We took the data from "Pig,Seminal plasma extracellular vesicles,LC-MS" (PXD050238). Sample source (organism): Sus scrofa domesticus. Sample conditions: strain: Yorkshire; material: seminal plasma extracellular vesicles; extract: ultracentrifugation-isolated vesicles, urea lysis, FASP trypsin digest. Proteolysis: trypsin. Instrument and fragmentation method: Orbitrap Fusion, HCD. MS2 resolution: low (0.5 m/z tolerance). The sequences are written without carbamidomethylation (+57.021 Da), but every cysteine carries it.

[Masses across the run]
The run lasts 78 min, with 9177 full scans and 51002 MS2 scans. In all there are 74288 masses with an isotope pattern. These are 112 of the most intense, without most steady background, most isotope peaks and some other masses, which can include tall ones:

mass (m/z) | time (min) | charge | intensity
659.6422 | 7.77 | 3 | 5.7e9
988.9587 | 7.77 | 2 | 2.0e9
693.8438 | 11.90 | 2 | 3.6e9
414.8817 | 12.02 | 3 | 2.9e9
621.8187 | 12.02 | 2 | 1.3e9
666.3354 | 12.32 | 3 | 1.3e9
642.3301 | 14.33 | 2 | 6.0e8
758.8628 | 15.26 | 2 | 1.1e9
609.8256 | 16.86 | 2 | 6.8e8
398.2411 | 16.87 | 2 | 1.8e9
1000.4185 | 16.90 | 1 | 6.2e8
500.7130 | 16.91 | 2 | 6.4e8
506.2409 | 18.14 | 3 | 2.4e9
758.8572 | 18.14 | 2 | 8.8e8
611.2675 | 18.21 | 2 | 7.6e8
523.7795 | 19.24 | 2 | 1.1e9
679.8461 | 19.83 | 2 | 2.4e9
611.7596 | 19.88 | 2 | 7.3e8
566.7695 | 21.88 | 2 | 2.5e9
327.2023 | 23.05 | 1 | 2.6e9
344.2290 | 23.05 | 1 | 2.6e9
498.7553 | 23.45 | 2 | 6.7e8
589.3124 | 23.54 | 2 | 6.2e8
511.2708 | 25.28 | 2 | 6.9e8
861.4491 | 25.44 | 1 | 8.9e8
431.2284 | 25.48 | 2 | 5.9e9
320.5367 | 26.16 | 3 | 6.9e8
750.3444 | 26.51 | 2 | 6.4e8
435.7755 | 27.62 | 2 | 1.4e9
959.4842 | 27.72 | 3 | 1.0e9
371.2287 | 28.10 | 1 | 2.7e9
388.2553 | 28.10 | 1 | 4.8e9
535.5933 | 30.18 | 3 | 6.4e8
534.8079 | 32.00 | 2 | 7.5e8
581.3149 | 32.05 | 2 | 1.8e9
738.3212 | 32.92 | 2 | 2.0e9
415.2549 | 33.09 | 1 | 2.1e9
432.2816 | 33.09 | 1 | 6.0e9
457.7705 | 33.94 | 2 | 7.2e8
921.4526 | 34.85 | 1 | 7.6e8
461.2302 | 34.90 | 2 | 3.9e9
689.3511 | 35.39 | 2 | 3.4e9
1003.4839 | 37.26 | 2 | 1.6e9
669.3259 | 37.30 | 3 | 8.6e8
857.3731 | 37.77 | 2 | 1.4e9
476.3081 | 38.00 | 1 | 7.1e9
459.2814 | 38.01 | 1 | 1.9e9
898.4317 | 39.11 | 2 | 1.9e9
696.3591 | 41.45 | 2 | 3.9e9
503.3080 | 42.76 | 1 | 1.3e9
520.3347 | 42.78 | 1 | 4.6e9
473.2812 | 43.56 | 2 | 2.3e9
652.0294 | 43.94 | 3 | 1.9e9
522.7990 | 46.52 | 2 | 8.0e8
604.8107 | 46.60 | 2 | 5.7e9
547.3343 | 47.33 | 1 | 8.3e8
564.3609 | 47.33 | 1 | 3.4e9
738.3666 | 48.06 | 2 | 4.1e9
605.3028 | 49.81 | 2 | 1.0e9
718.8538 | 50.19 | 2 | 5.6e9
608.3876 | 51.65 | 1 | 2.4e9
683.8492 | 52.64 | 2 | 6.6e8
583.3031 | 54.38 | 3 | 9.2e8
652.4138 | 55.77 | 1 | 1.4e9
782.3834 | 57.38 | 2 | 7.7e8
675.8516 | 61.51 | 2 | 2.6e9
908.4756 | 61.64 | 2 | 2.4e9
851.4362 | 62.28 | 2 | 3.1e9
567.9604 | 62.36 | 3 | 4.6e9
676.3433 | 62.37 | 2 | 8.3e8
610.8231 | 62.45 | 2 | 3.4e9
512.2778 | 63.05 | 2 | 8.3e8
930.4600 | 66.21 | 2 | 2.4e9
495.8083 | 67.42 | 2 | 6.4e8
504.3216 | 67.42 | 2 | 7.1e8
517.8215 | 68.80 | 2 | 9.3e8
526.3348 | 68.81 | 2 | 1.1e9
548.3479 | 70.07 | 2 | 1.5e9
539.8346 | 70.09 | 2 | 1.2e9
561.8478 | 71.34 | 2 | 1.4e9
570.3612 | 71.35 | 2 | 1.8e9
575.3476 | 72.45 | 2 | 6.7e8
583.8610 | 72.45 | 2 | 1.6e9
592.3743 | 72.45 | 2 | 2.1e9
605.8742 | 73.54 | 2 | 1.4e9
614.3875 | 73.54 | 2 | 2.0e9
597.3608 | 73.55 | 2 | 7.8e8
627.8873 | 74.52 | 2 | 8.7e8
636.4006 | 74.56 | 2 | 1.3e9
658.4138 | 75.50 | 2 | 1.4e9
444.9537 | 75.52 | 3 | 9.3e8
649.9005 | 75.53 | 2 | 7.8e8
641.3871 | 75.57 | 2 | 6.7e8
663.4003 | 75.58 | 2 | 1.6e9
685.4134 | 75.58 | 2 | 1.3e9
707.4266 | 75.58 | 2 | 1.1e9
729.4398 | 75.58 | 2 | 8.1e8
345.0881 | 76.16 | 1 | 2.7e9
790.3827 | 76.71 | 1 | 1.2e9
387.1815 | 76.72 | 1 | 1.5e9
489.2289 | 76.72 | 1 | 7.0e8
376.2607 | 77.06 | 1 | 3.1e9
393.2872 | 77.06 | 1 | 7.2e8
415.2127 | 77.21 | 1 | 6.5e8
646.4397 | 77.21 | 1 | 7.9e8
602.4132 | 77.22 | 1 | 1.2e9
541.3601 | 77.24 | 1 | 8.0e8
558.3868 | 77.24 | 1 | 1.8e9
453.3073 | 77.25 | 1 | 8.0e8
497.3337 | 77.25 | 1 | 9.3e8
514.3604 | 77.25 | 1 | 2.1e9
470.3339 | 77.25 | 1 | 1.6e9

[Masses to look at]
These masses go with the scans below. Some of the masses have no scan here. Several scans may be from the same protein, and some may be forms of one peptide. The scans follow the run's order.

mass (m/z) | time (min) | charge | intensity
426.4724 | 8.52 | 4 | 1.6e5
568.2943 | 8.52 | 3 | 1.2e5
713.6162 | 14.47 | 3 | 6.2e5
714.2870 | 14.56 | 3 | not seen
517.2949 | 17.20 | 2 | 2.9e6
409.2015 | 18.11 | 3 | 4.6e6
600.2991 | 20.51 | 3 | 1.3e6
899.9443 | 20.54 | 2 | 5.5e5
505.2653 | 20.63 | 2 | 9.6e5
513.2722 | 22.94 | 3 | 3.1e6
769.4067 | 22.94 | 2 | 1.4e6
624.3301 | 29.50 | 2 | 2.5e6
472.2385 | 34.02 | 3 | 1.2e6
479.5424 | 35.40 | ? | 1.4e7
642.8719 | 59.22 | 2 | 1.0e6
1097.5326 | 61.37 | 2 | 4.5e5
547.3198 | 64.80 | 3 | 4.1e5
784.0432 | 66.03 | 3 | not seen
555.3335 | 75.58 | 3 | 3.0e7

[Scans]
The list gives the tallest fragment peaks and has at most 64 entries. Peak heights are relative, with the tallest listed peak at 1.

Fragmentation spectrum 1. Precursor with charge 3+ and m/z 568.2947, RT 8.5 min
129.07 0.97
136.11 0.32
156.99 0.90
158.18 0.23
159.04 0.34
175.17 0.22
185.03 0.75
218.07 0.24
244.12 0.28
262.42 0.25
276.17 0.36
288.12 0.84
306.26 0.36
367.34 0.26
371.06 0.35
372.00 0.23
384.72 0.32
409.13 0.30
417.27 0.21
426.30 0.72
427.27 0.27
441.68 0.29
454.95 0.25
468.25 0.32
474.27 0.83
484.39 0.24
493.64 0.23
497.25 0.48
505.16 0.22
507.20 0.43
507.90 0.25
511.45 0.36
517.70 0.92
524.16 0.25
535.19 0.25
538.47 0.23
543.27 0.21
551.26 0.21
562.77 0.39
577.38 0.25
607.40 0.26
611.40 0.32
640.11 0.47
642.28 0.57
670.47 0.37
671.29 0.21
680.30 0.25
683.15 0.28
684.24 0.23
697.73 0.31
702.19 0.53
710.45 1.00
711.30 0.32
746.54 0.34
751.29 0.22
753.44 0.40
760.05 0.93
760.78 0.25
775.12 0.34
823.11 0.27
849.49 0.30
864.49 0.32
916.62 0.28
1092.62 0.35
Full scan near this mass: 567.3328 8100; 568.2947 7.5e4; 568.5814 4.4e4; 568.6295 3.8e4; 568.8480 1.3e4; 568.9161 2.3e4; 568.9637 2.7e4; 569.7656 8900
Match: ALVHERDEAAHGELR
P(correct): 99%
Lower-ranked matches: -
Protein: Proteasome activator complex subunit 2 (PSME2, Q863Z0)
Annotated peaks: 156.99 [a(2) or y(1)-18]; 175.17 [y(1)]; 185.03 [b(2)]; 288.12 [y(2)]; 417.27 [y(3)]; 441.68 [y(8)^2+]; 474.27 [y(4)]; 507.20 [y(13)^3+]; 511.45 [b(9)^2+]; 577.38 [y(10)^2+]; 611.40 [y(5)]; 642.28 [y(11)^2+]; 710.45 [y(12)^2+]; 753.44 [y(7)]; 760.05 [y(13)^2+]; 1092.62 [b(10)]

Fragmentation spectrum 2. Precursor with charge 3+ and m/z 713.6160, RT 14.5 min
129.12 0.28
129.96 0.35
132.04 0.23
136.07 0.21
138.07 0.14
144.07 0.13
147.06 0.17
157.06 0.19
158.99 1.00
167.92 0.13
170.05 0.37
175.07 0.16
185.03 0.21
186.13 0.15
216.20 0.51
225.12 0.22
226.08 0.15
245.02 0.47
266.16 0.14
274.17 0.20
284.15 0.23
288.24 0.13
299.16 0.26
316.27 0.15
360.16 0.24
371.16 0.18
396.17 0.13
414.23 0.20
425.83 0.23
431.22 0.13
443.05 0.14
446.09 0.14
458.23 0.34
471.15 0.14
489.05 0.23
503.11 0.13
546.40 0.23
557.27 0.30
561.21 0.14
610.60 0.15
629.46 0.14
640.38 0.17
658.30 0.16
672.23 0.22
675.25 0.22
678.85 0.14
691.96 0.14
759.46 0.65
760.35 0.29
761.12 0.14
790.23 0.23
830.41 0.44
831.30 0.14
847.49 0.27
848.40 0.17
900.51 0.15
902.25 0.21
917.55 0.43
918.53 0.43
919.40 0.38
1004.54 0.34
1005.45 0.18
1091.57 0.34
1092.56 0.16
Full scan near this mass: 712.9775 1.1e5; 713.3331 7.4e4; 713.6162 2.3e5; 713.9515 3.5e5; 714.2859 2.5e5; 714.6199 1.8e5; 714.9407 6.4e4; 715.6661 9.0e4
Match: WEDEDEDESSSASDVSSHK
P(correct): 99%
Lower-ranked matches: -
Protein: Rab11 family-interacting protein 1 (RAB11FIP1, A0A4X1VV82)
Annotated peaks: 129.12 [y(1)-18]; 147.06 [y(1)]; 158.99 [imm W]; 216.20 [b(3)^2+]; 266.16 [y(2)-18]; 284.15 [y(2)]; 288.24 [a(2)]; 316.27 [b(2)]; 371.16 [y(3)]; 431.22 [b(3)]; 446.09 [y(13)^3+]; 458.23 [y(4)]; 503.11 [y(10)^2+]; 546.40 [y(11)^2+]; 557.27 [y(5)]; 672.23 [y(6)]; 675.25 [b(5)]; 759.46 [y(7)]; 760.35 [y(7) isotope]; 790.23 [y(15)^2+]; 830.41 [y(8)]; 831.30 [y(8) isotope]; 917.55 [y(9)]; 1004.54 [y(10)]; 1005.45 [y(10) isotope]; 1091.57 [y(11)]; 1092.56 [y(11) isotope]

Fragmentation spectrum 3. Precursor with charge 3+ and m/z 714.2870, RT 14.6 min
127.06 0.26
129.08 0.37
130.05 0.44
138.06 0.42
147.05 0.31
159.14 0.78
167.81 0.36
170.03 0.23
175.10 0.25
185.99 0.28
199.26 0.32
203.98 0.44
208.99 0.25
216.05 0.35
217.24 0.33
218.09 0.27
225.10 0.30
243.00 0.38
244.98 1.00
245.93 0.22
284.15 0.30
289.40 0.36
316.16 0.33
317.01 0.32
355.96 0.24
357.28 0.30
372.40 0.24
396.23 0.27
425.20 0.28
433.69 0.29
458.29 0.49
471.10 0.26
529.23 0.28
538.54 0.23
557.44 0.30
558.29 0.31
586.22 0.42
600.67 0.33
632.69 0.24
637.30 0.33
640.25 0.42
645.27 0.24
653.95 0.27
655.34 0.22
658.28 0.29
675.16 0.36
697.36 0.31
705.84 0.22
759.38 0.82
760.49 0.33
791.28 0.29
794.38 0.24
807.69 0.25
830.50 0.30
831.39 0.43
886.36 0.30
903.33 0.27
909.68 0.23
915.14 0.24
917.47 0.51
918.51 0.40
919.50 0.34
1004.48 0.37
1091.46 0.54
Match: WEDEDEDESSSASDVSSHK via the M+2 peak
P(correct): 99%
Lower-ranked matches: -
Protein: Rab11 family-interacting protein 1 (RAB11FIP1, A0A4X1VV82)
Annotated peaks: 129.08 [y(1)-18]; 147.05 [y(1)]; 159.14 [imm W]; 284.15 [y(2)]; 316.16 [b(2)]; 458.29 [y(4)]; 557.44 [y(5)]; 655.34 [b(11)^2+ or y(6)-17]; 675.16 [b(5)]; 759.38 [y(7)]; 760.49 [y(7) isotope]; 830.50 [y(8)]; 903.33 [y(17)-18^2+]; 917.47 [y(9)]; 1004.48 [y(10)]; 1091.46 [y(11)]

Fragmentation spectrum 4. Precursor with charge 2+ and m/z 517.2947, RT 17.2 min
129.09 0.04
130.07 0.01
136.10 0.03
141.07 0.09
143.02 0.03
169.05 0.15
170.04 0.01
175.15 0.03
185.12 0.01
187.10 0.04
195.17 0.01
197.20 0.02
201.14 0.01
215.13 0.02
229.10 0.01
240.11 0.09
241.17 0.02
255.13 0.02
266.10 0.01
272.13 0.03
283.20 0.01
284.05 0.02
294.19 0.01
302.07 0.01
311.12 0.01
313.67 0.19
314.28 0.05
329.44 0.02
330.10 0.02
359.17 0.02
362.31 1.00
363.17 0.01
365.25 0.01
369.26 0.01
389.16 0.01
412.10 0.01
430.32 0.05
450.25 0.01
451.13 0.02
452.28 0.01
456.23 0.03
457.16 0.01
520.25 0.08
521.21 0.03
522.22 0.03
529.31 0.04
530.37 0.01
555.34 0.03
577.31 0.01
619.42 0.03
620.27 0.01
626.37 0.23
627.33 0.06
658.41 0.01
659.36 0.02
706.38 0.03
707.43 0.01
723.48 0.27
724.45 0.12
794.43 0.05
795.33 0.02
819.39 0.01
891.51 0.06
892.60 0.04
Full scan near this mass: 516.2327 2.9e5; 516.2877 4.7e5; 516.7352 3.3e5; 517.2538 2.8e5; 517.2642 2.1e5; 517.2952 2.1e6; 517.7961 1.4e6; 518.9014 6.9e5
Match: AAPAPPVASPR
P(correct): 99%
Lower-ranked matches: -
Protein: Rab11 family-interacting protein 1 (RAB11FIP1, A0A4X1VV82)
Annotated peaks: 143.02 [b(2)]; 175.15 [y(1)]; 240.11 [b(3)]; 272.13 [y(2)]; 313.67 [y(6)^2+]; 362.31 [y(7)^2+]; 430.32 [y(4)]; 529.31 [y(5)]; 530.37 [y(5) isotope]; 626.37 [y(6)]; 627.33 [y(6) isotope]; 706.38 [y(7)-17]; 707.43 [y(7)-17 isotope]; 723.48 [y(7)]; 724.45 [y(7) isotope]; 794.43 [y(8)]; 795.33 [y(8) isotope]; 891.51 [y(9)]; 892.60 [y(9) isotope]

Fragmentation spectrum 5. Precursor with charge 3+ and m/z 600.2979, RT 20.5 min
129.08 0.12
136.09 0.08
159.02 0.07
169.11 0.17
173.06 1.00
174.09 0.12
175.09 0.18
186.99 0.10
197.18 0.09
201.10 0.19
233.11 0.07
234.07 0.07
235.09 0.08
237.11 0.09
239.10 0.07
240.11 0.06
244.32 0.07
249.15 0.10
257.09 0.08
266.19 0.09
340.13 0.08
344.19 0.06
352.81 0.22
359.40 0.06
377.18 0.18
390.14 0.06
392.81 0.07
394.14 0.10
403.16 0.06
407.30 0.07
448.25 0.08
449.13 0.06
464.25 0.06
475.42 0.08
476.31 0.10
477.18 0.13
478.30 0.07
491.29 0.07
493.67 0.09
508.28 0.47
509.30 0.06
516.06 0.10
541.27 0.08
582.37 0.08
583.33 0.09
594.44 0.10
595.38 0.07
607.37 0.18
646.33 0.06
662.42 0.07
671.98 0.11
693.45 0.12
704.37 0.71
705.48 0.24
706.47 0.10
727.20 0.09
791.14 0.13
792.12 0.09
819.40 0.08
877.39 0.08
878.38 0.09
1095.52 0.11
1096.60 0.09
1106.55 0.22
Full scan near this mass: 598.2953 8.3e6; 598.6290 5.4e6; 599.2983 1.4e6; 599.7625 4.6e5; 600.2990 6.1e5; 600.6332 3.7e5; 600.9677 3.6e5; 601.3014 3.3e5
Match: TVQQHVGETDPVTTMR
P(correct): 99%
Lower-ranked matches: -
Protein: Hydroxyacylglutathione hydrolase, mitochondrial (A0A8D1FQN9)
Annotated peaks: 173.06 [a(2)]; 175.09 [y(1)]; 201.10 [b(2)]; 352.81 [y(6)^2+]; 390.14 [y(3)-17]; 407.30 [y(3)]; 448.25 [y(12)^3+]; 508.28 [y(4)]; 509.30 [y(4) isotope]; 607.37 [y(5)]; 646.33 [b(12)^2+]; 671.98 [y(12)^2+]; 693.45 [b(6)]; 704.37 [y(6)]; 705.48 [y(6) isotope]; 819.40 [y(7)]; 1095.52 [b(10)]; 1096.60 [b(10) isotope]; 1106.55 [y(10)]

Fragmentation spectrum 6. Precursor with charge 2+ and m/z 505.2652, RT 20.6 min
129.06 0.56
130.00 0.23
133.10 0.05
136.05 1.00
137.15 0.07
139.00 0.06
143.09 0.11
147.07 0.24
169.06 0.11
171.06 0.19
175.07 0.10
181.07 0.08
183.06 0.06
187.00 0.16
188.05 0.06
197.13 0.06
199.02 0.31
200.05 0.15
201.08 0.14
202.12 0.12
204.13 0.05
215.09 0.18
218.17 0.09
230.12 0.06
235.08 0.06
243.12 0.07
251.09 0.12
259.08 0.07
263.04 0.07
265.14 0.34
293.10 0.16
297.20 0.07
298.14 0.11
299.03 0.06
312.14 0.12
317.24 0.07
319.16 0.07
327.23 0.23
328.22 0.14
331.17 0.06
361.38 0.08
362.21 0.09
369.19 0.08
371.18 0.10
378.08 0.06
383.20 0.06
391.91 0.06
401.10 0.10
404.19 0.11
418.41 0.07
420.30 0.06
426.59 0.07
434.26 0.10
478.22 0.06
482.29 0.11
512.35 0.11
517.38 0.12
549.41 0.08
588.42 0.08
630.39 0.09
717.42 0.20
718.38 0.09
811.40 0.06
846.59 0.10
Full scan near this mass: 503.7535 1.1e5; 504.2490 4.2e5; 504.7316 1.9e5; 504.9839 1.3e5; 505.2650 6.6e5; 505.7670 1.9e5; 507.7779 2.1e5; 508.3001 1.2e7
Match: YEEALSVAK
P(correct): 99%
Lower-ranked matches: -
Protein: Methionine synthase (MTR, A0A8D1UIT0)
Annotated peaks: 129.06 [y(1)-18]; 147.07 [y(1)]; 218.17 [y(2)]; 265.14 [a(2)]; 293.10 [b(2)]; 317.24 [y(3)]; 404.19 [y(4)]; 517.38 [y(5)]; 588.42 [y(6)]; 717.42 [y(7)]; 718.38 [y(7) isotope]

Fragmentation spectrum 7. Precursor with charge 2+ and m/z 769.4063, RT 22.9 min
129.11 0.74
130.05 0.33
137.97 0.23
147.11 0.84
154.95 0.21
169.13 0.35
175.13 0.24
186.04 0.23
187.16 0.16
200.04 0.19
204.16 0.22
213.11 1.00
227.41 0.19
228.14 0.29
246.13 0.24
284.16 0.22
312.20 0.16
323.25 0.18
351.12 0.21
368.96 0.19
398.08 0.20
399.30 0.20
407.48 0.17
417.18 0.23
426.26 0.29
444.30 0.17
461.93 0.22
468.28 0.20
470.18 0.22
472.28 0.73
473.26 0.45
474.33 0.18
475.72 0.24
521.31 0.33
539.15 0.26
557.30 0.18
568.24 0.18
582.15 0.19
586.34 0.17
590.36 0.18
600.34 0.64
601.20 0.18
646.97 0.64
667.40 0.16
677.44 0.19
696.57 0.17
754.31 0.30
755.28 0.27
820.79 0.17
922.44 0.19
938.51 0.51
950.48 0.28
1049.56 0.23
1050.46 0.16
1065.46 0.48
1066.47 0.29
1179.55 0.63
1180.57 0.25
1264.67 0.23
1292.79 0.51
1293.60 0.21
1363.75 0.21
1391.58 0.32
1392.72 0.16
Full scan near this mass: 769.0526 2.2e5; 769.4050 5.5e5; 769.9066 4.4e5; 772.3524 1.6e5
Match: AREDQPGPVDNLVK
P(correct): 99%
Lower-ranked matches: -
Protein: Rab11 family-interacting protein 1 (RAB11FIP1, A0A4X1VV82)
Annotated peaks: 129.11 [y(1)-18]; 147.11 [y(1)]; 200.04 [a(2)]; 228.14 [b(2)]; 246.13 [y(2)]; 426.26 [b(8)^2+]; 444.30 [a(4)]; 472.28 [b(4)]; 475.72 [b(9)^2+]; 590.36 [b(11)^2+]; 600.34 [b(5)]; 601.20 [b(5) isotope]; 646.97 [b(12)^2+ or y(12)-18^2+]; 696.57 [b(13)^2+]; 754.31 [b(7)]; 922.44 [a(9)]; 938.51 [y(9)]; 950.48 [b(9)]; 1049.56 [y(10)-17]; 1050.46 [y(10)-17 isotope]; 1065.46 [b(10)]; 1066.47 [b(10) isotope]; 1179.55 [b(11)]; 1180.57 [b(11) isotope]; 1391.58 [b(13)]; 1392.72 [b(13) isotope]

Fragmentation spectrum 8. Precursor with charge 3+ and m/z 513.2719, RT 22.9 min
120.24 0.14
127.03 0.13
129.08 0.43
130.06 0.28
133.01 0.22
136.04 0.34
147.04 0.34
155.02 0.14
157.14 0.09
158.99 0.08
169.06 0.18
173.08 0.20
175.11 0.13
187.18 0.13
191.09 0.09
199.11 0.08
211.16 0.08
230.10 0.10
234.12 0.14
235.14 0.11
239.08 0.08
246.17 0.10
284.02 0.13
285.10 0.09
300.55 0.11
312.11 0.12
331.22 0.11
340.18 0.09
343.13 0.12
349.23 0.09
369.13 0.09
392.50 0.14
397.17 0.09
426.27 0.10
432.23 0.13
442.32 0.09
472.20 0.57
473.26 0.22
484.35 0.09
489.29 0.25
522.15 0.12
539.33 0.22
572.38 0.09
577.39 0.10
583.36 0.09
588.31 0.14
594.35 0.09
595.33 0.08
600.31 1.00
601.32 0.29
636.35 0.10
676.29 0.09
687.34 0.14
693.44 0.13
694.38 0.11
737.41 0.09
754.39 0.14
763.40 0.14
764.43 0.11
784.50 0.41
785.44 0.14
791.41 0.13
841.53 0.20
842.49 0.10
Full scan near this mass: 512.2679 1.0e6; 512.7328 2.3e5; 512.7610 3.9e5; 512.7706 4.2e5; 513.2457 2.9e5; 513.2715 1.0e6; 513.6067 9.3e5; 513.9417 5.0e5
The same neutral mass as scan 7, in a different charge state and at about the same time. Shared peaks include scan 7's b(4), b(5), b(7), b(8)^2+, y(1) and y(2).
Match: AREDQPGPVDNLVK
P(correct): 99%
Lower-ranked matches: -
Protein: Rab11 family-interacting protein 1 (RAB11FIP1, A0A4X1VV82)
Annotated peaks: 129.08 [y(1)-18]; 147.04 [y(1)]; 246.17 [y(2)]; 349.23 [b(6)^2+]; 426.27 [b(8)^2+]; 472.20 [b(4)]; 588.31 [y(5)]; 600.31 [b(5)]; 601.32 [b(5) isotope]; 687.34 [y(6)]; 754.39 [b(7)]; 784.50 [y(7)]; 785.44 [y(7) isotope]; 841.53 [y(8)]; 842.49 [y(8) isotope]

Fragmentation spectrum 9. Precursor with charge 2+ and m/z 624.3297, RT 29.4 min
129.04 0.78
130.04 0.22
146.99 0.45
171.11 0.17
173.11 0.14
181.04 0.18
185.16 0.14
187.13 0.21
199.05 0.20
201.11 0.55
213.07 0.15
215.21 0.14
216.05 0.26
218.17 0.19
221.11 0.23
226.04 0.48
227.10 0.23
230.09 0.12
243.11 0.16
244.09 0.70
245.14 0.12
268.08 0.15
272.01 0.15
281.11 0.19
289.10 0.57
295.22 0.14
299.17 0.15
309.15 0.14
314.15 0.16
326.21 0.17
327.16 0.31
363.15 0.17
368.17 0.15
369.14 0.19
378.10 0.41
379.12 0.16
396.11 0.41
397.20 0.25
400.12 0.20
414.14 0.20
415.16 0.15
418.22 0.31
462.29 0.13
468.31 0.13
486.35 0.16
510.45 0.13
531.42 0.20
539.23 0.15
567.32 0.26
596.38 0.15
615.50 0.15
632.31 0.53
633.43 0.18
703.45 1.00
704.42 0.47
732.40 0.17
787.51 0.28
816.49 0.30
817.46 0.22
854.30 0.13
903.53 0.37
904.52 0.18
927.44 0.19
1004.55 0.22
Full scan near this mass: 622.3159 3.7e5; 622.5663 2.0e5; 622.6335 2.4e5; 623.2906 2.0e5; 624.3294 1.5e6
Match: ENTSLATLEAAK
P(correct): 99%
Lower-ranked matches: -
Protein: Rab11 family-interacting protein 1 (RAB11FIP1, A0A4X1VV82)
Annotated peaks: 129.04 [y(1)-18]; 146.99 [y(1)]; 201.11 [y(2)-17]; 216.05 [a(2)]; 218.17 [y(2)]; 226.04 [b(2)-18]; 244.09 [b(2)]; 289.10 [y(3)]; 327.16 [b(3)-18]; 414.14 [b(4)-18]; 418.22 [y(4)]; 531.42 [y(5)]; 615.50 [parent-18^2+]; 632.31 [y(6)]; 633.43 [y(6) isotope]; 703.45 [y(7)]; 704.42 [y(7) isotope]; 816.49 [y(8)]; 903.53 [y(9)]; 904.52 [y(9) isotope]; 1004.55 [y(10)]

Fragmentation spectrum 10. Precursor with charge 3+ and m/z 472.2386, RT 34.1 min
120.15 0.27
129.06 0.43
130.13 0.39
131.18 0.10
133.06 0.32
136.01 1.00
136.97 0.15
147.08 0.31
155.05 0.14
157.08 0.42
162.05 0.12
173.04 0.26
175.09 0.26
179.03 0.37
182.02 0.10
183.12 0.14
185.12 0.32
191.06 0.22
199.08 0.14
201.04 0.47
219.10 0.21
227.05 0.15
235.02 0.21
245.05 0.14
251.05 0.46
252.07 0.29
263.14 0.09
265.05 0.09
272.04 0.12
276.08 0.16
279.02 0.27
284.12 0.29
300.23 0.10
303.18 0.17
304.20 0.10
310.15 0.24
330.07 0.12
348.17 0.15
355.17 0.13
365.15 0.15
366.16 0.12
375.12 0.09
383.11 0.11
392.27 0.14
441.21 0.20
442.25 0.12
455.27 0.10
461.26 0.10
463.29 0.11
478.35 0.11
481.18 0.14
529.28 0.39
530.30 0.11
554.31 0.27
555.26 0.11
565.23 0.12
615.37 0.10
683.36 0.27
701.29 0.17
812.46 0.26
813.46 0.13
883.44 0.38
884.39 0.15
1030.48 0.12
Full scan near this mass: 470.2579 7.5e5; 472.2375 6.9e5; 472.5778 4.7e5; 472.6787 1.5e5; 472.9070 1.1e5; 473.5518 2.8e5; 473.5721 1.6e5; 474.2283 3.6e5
Match: LAEAFAEELHER
P(correct): 99%
Lower-ranked matches: -
Protein: Methionine synthase (MTR, A0A8D1UIT0)
Annotated peaks: 120.15 [imm F]; 157.08 [y(1)-18 or a(2)]; 175.09 [y(1)]; 185.12 [b(2)]; 304.20 [y(2)]; 441.21 [y(3)]; 554.31 [y(4)]; 555.26 [y(4) isotope]; 683.36 [y(5)]; 812.46 [y(6)]; 813.46 [y(6) isotope]; 883.44 [y(7)]; 884.39 [y(7) isotope]; 1030.48 [y(8)]

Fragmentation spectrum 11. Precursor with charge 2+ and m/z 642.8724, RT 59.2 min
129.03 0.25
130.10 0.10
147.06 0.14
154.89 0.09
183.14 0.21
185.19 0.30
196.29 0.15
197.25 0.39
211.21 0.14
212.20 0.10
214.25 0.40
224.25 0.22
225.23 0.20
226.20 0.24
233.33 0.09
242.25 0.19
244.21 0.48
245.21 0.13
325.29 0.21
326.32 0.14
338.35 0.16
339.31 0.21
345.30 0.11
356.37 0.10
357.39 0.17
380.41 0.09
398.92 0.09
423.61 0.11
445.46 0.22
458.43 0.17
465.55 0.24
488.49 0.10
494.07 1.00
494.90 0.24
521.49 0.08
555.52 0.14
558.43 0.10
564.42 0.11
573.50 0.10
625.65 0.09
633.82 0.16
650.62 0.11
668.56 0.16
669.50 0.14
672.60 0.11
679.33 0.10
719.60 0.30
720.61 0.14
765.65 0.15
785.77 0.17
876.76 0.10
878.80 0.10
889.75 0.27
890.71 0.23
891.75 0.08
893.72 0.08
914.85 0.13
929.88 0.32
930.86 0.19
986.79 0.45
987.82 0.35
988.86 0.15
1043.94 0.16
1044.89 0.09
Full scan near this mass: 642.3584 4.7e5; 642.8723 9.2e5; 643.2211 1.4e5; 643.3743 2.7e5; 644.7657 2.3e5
Match: QLNPINFTLPK
P(correct): 99%
Lower-ranked matches: -
Protein: Rab11 family-interacting protein 1 (RAB11FIP1, A0A4X1VV82)
Annotated peaks: 147.06 [y(1)]; 214.25 [a(2)]; 224.25 [b(2)-18]; 226.20 [y(2)-18]; 242.25 [b(2)]; 244.21 [y(2)]; 338.35 [b(3)-18]; 339.31 [b(3)-17 or y(3)-18]; 356.37 [b(3)]; 357.39 [y(3)]; 458.43 [y(4)]; 465.55 [y(8)^2+]; 719.60 [y(6)]; 720.61 [y(6) isotope]; 929.88 [y(8)]; 930.86 [y(8) isotope]

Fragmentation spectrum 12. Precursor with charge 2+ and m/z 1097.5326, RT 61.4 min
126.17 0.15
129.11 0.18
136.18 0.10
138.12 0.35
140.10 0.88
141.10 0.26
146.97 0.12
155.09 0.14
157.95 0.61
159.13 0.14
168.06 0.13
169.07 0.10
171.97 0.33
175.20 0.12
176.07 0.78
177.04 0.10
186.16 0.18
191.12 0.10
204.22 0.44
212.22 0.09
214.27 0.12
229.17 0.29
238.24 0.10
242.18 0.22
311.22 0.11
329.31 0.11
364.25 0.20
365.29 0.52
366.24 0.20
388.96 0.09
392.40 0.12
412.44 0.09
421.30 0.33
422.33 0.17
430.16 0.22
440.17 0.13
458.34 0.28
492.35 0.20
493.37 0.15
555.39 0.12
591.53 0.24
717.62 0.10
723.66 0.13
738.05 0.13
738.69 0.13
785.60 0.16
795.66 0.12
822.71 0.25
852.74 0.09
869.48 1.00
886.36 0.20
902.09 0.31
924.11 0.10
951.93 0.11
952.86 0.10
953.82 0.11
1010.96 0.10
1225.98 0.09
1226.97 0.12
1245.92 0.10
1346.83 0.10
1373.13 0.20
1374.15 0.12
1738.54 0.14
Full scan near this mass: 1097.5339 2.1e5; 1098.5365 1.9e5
Match: PGSSEPPAVFTGDTLFVAGCGK
P(correct): 99%
Lower-ranked matches: -
Protein: Hydroxyacylglutathione hydrolase, mitochondrial (A0A8D1FQN9)
Annotated peaks: 155.09 [b(2)]; 186.16 [y(2)-18]; 204.22 [y(2)]; 214.27 [a(3)]; 242.18 [b(3)]; 311.22 [b(4)-18]; 329.31 [b(4)]; 364.25 [y(3)]; 421.30 [y(4)]; 458.34 [b(5)]; 492.35 [y(5)]; 555.39 [b(6)]; 591.53 [y(6)]

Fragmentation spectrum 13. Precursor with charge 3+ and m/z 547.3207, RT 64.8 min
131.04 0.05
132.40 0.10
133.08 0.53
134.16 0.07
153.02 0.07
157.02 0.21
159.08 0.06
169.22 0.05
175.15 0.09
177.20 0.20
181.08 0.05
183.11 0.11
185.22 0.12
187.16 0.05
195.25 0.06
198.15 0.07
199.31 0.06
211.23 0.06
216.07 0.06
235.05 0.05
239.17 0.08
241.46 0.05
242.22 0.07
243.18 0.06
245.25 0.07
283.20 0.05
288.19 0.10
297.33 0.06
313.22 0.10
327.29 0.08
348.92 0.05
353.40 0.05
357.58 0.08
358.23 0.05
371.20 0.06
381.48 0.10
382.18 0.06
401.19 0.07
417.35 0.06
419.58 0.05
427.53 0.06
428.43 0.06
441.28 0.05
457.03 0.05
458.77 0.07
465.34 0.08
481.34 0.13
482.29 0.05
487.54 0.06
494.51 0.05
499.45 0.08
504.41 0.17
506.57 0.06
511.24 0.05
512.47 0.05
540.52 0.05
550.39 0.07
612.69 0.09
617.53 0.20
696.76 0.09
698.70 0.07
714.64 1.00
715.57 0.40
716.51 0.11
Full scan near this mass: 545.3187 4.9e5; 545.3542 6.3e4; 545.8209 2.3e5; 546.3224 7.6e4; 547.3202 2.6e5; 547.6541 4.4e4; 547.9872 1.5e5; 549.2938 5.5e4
Match: ALQSVLQSVPLSELR
P(correct): 99%
Lower-ranked matches: -
Protein: 26S proteasome non-ATPase regulatory subunit 5 (PSMD5, A0A4X1UT36)
Annotated peaks: 175.15 [y(1)]; 185.22 [b(2)]; 288.19 [y(2)]; 313.22 [b(3)]; 417.35 [y(3)]; 481.34 [b(5)-18]; 499.45 [b(5)]; 504.41 [y(4)]; 612.69 [b(12)^2+ or b(6)]; 617.53 [y(5)]; 714.64 [y(6)]; 715.57 [y(6) isotope]

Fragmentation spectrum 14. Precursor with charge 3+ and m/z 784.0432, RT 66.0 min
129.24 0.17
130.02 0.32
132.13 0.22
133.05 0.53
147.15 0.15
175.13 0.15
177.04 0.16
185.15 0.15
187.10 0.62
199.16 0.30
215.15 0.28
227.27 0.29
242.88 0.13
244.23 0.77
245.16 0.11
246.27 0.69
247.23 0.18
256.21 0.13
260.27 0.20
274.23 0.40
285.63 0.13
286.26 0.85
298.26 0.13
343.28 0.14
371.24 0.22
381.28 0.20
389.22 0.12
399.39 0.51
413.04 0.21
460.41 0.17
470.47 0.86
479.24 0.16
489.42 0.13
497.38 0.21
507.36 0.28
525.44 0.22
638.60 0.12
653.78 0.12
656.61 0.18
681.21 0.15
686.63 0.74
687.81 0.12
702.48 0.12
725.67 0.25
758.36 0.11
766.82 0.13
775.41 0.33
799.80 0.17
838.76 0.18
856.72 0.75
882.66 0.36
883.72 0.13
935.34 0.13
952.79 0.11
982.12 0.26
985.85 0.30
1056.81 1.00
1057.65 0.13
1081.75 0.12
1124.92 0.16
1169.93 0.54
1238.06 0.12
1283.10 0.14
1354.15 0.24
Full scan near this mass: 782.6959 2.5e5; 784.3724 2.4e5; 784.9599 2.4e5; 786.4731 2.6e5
Match: SWNPFEDVHILEPEADPEPK via the M+1 peak
P(correct): 98%
Lower-ranked matches: -
Protein: Rab11 family-interacting protein 1 (RAB11FIP1, A0A4X1VV82)
Annotated peaks: 129.24 [y(1)-18]; 147.15 [y(1)]; 187.10 [y(3)^2+]; 227.27 [y(2)-17]; 244.23 [y(2)]; 246.27 [a(2)]; 256.21 [b(2)-18]; 274.23 [b(2)]; 371.24 [b(3)-17]; 470.47 [y(4)]; 656.61 [y(6)]; 725.67 [b(12)-18^2+]; 838.76 [b(14)-18^2+]; 882.66 [y(8)]; 883.72 [y(8) isotope]

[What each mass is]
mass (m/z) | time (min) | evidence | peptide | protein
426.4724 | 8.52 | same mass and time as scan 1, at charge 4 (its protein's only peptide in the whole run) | ALVHERDEAAHGELR | PSME2 (rests on one peptide)
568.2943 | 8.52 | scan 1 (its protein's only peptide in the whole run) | ALVHERDEAAHGELR | PSME2 (rests on one peptide)
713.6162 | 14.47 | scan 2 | WEDEDEDESSSASDVSSHK | RAB11FIP1
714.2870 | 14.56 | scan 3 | WEDEDEDESSSASDVSSHK via the M+2 peak | RAB11FIP1
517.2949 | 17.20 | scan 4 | AAPAPPVASPR | RAB11FIP1
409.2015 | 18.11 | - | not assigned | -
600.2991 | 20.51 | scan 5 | TVQQHVGETDPVTTMR | Hydroxyacylglutathione hydrolase, mitochondrial (A0A8D1FQN9)
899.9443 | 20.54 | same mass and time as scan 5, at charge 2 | TVQQHVGETDPVTTMR | Hydroxyacylglutathione hydrolase, mitochondrial (A0A8D1FQN9)
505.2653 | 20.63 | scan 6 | YEEALSVAK | MTR
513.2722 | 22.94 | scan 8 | AREDQPGPVDNLVK | RAB11FIP1
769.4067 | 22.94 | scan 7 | AREDQPGPVDNLVK | RAB11FIP1
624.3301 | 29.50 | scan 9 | ENTSLATLEAAK | RAB11FIP1
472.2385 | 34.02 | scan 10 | LAEAFAEELHER | MTR
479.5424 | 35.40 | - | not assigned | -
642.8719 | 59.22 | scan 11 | QLNPINFTLPK | RAB11FIP1
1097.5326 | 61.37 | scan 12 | PGSSEPPAVFTGDTLFVAGCGK | Hydroxyacylglutathione hydrolase, mitochondrial (A0A8D1FQN9)
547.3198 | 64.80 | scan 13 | ALQSVLQSVPLSELR | PSMD5
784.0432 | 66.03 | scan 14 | SWNPFEDVHILEPEADPEPK via the M+1 peak | RAB11FIP1
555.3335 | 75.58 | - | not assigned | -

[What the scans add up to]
- Scans 2, 3, 4, 7, 8, 9, 11 and 14: 6 peptides of Rab11 family-interacting protein 1 (RAB11FIP1, A0A4X1VV82). These scans cover residues 259-277, 286-296, 404-415, 466-479 and 494-524 of its 1236 residues.
- Scans 5 and 12: 2 peptides of Hydroxyacylglutathione hydrolase, mitochondrial (A0A8D1FQN9). These scans cover residues 343-364 and 452-467 of its 481 residues.
- Scans 6 and 10: 2 peptides of Methionine synthase (MTR, A0A8D1UIT0). These scans cover residues 395-403 and 1133-1144 of its 1265 residues.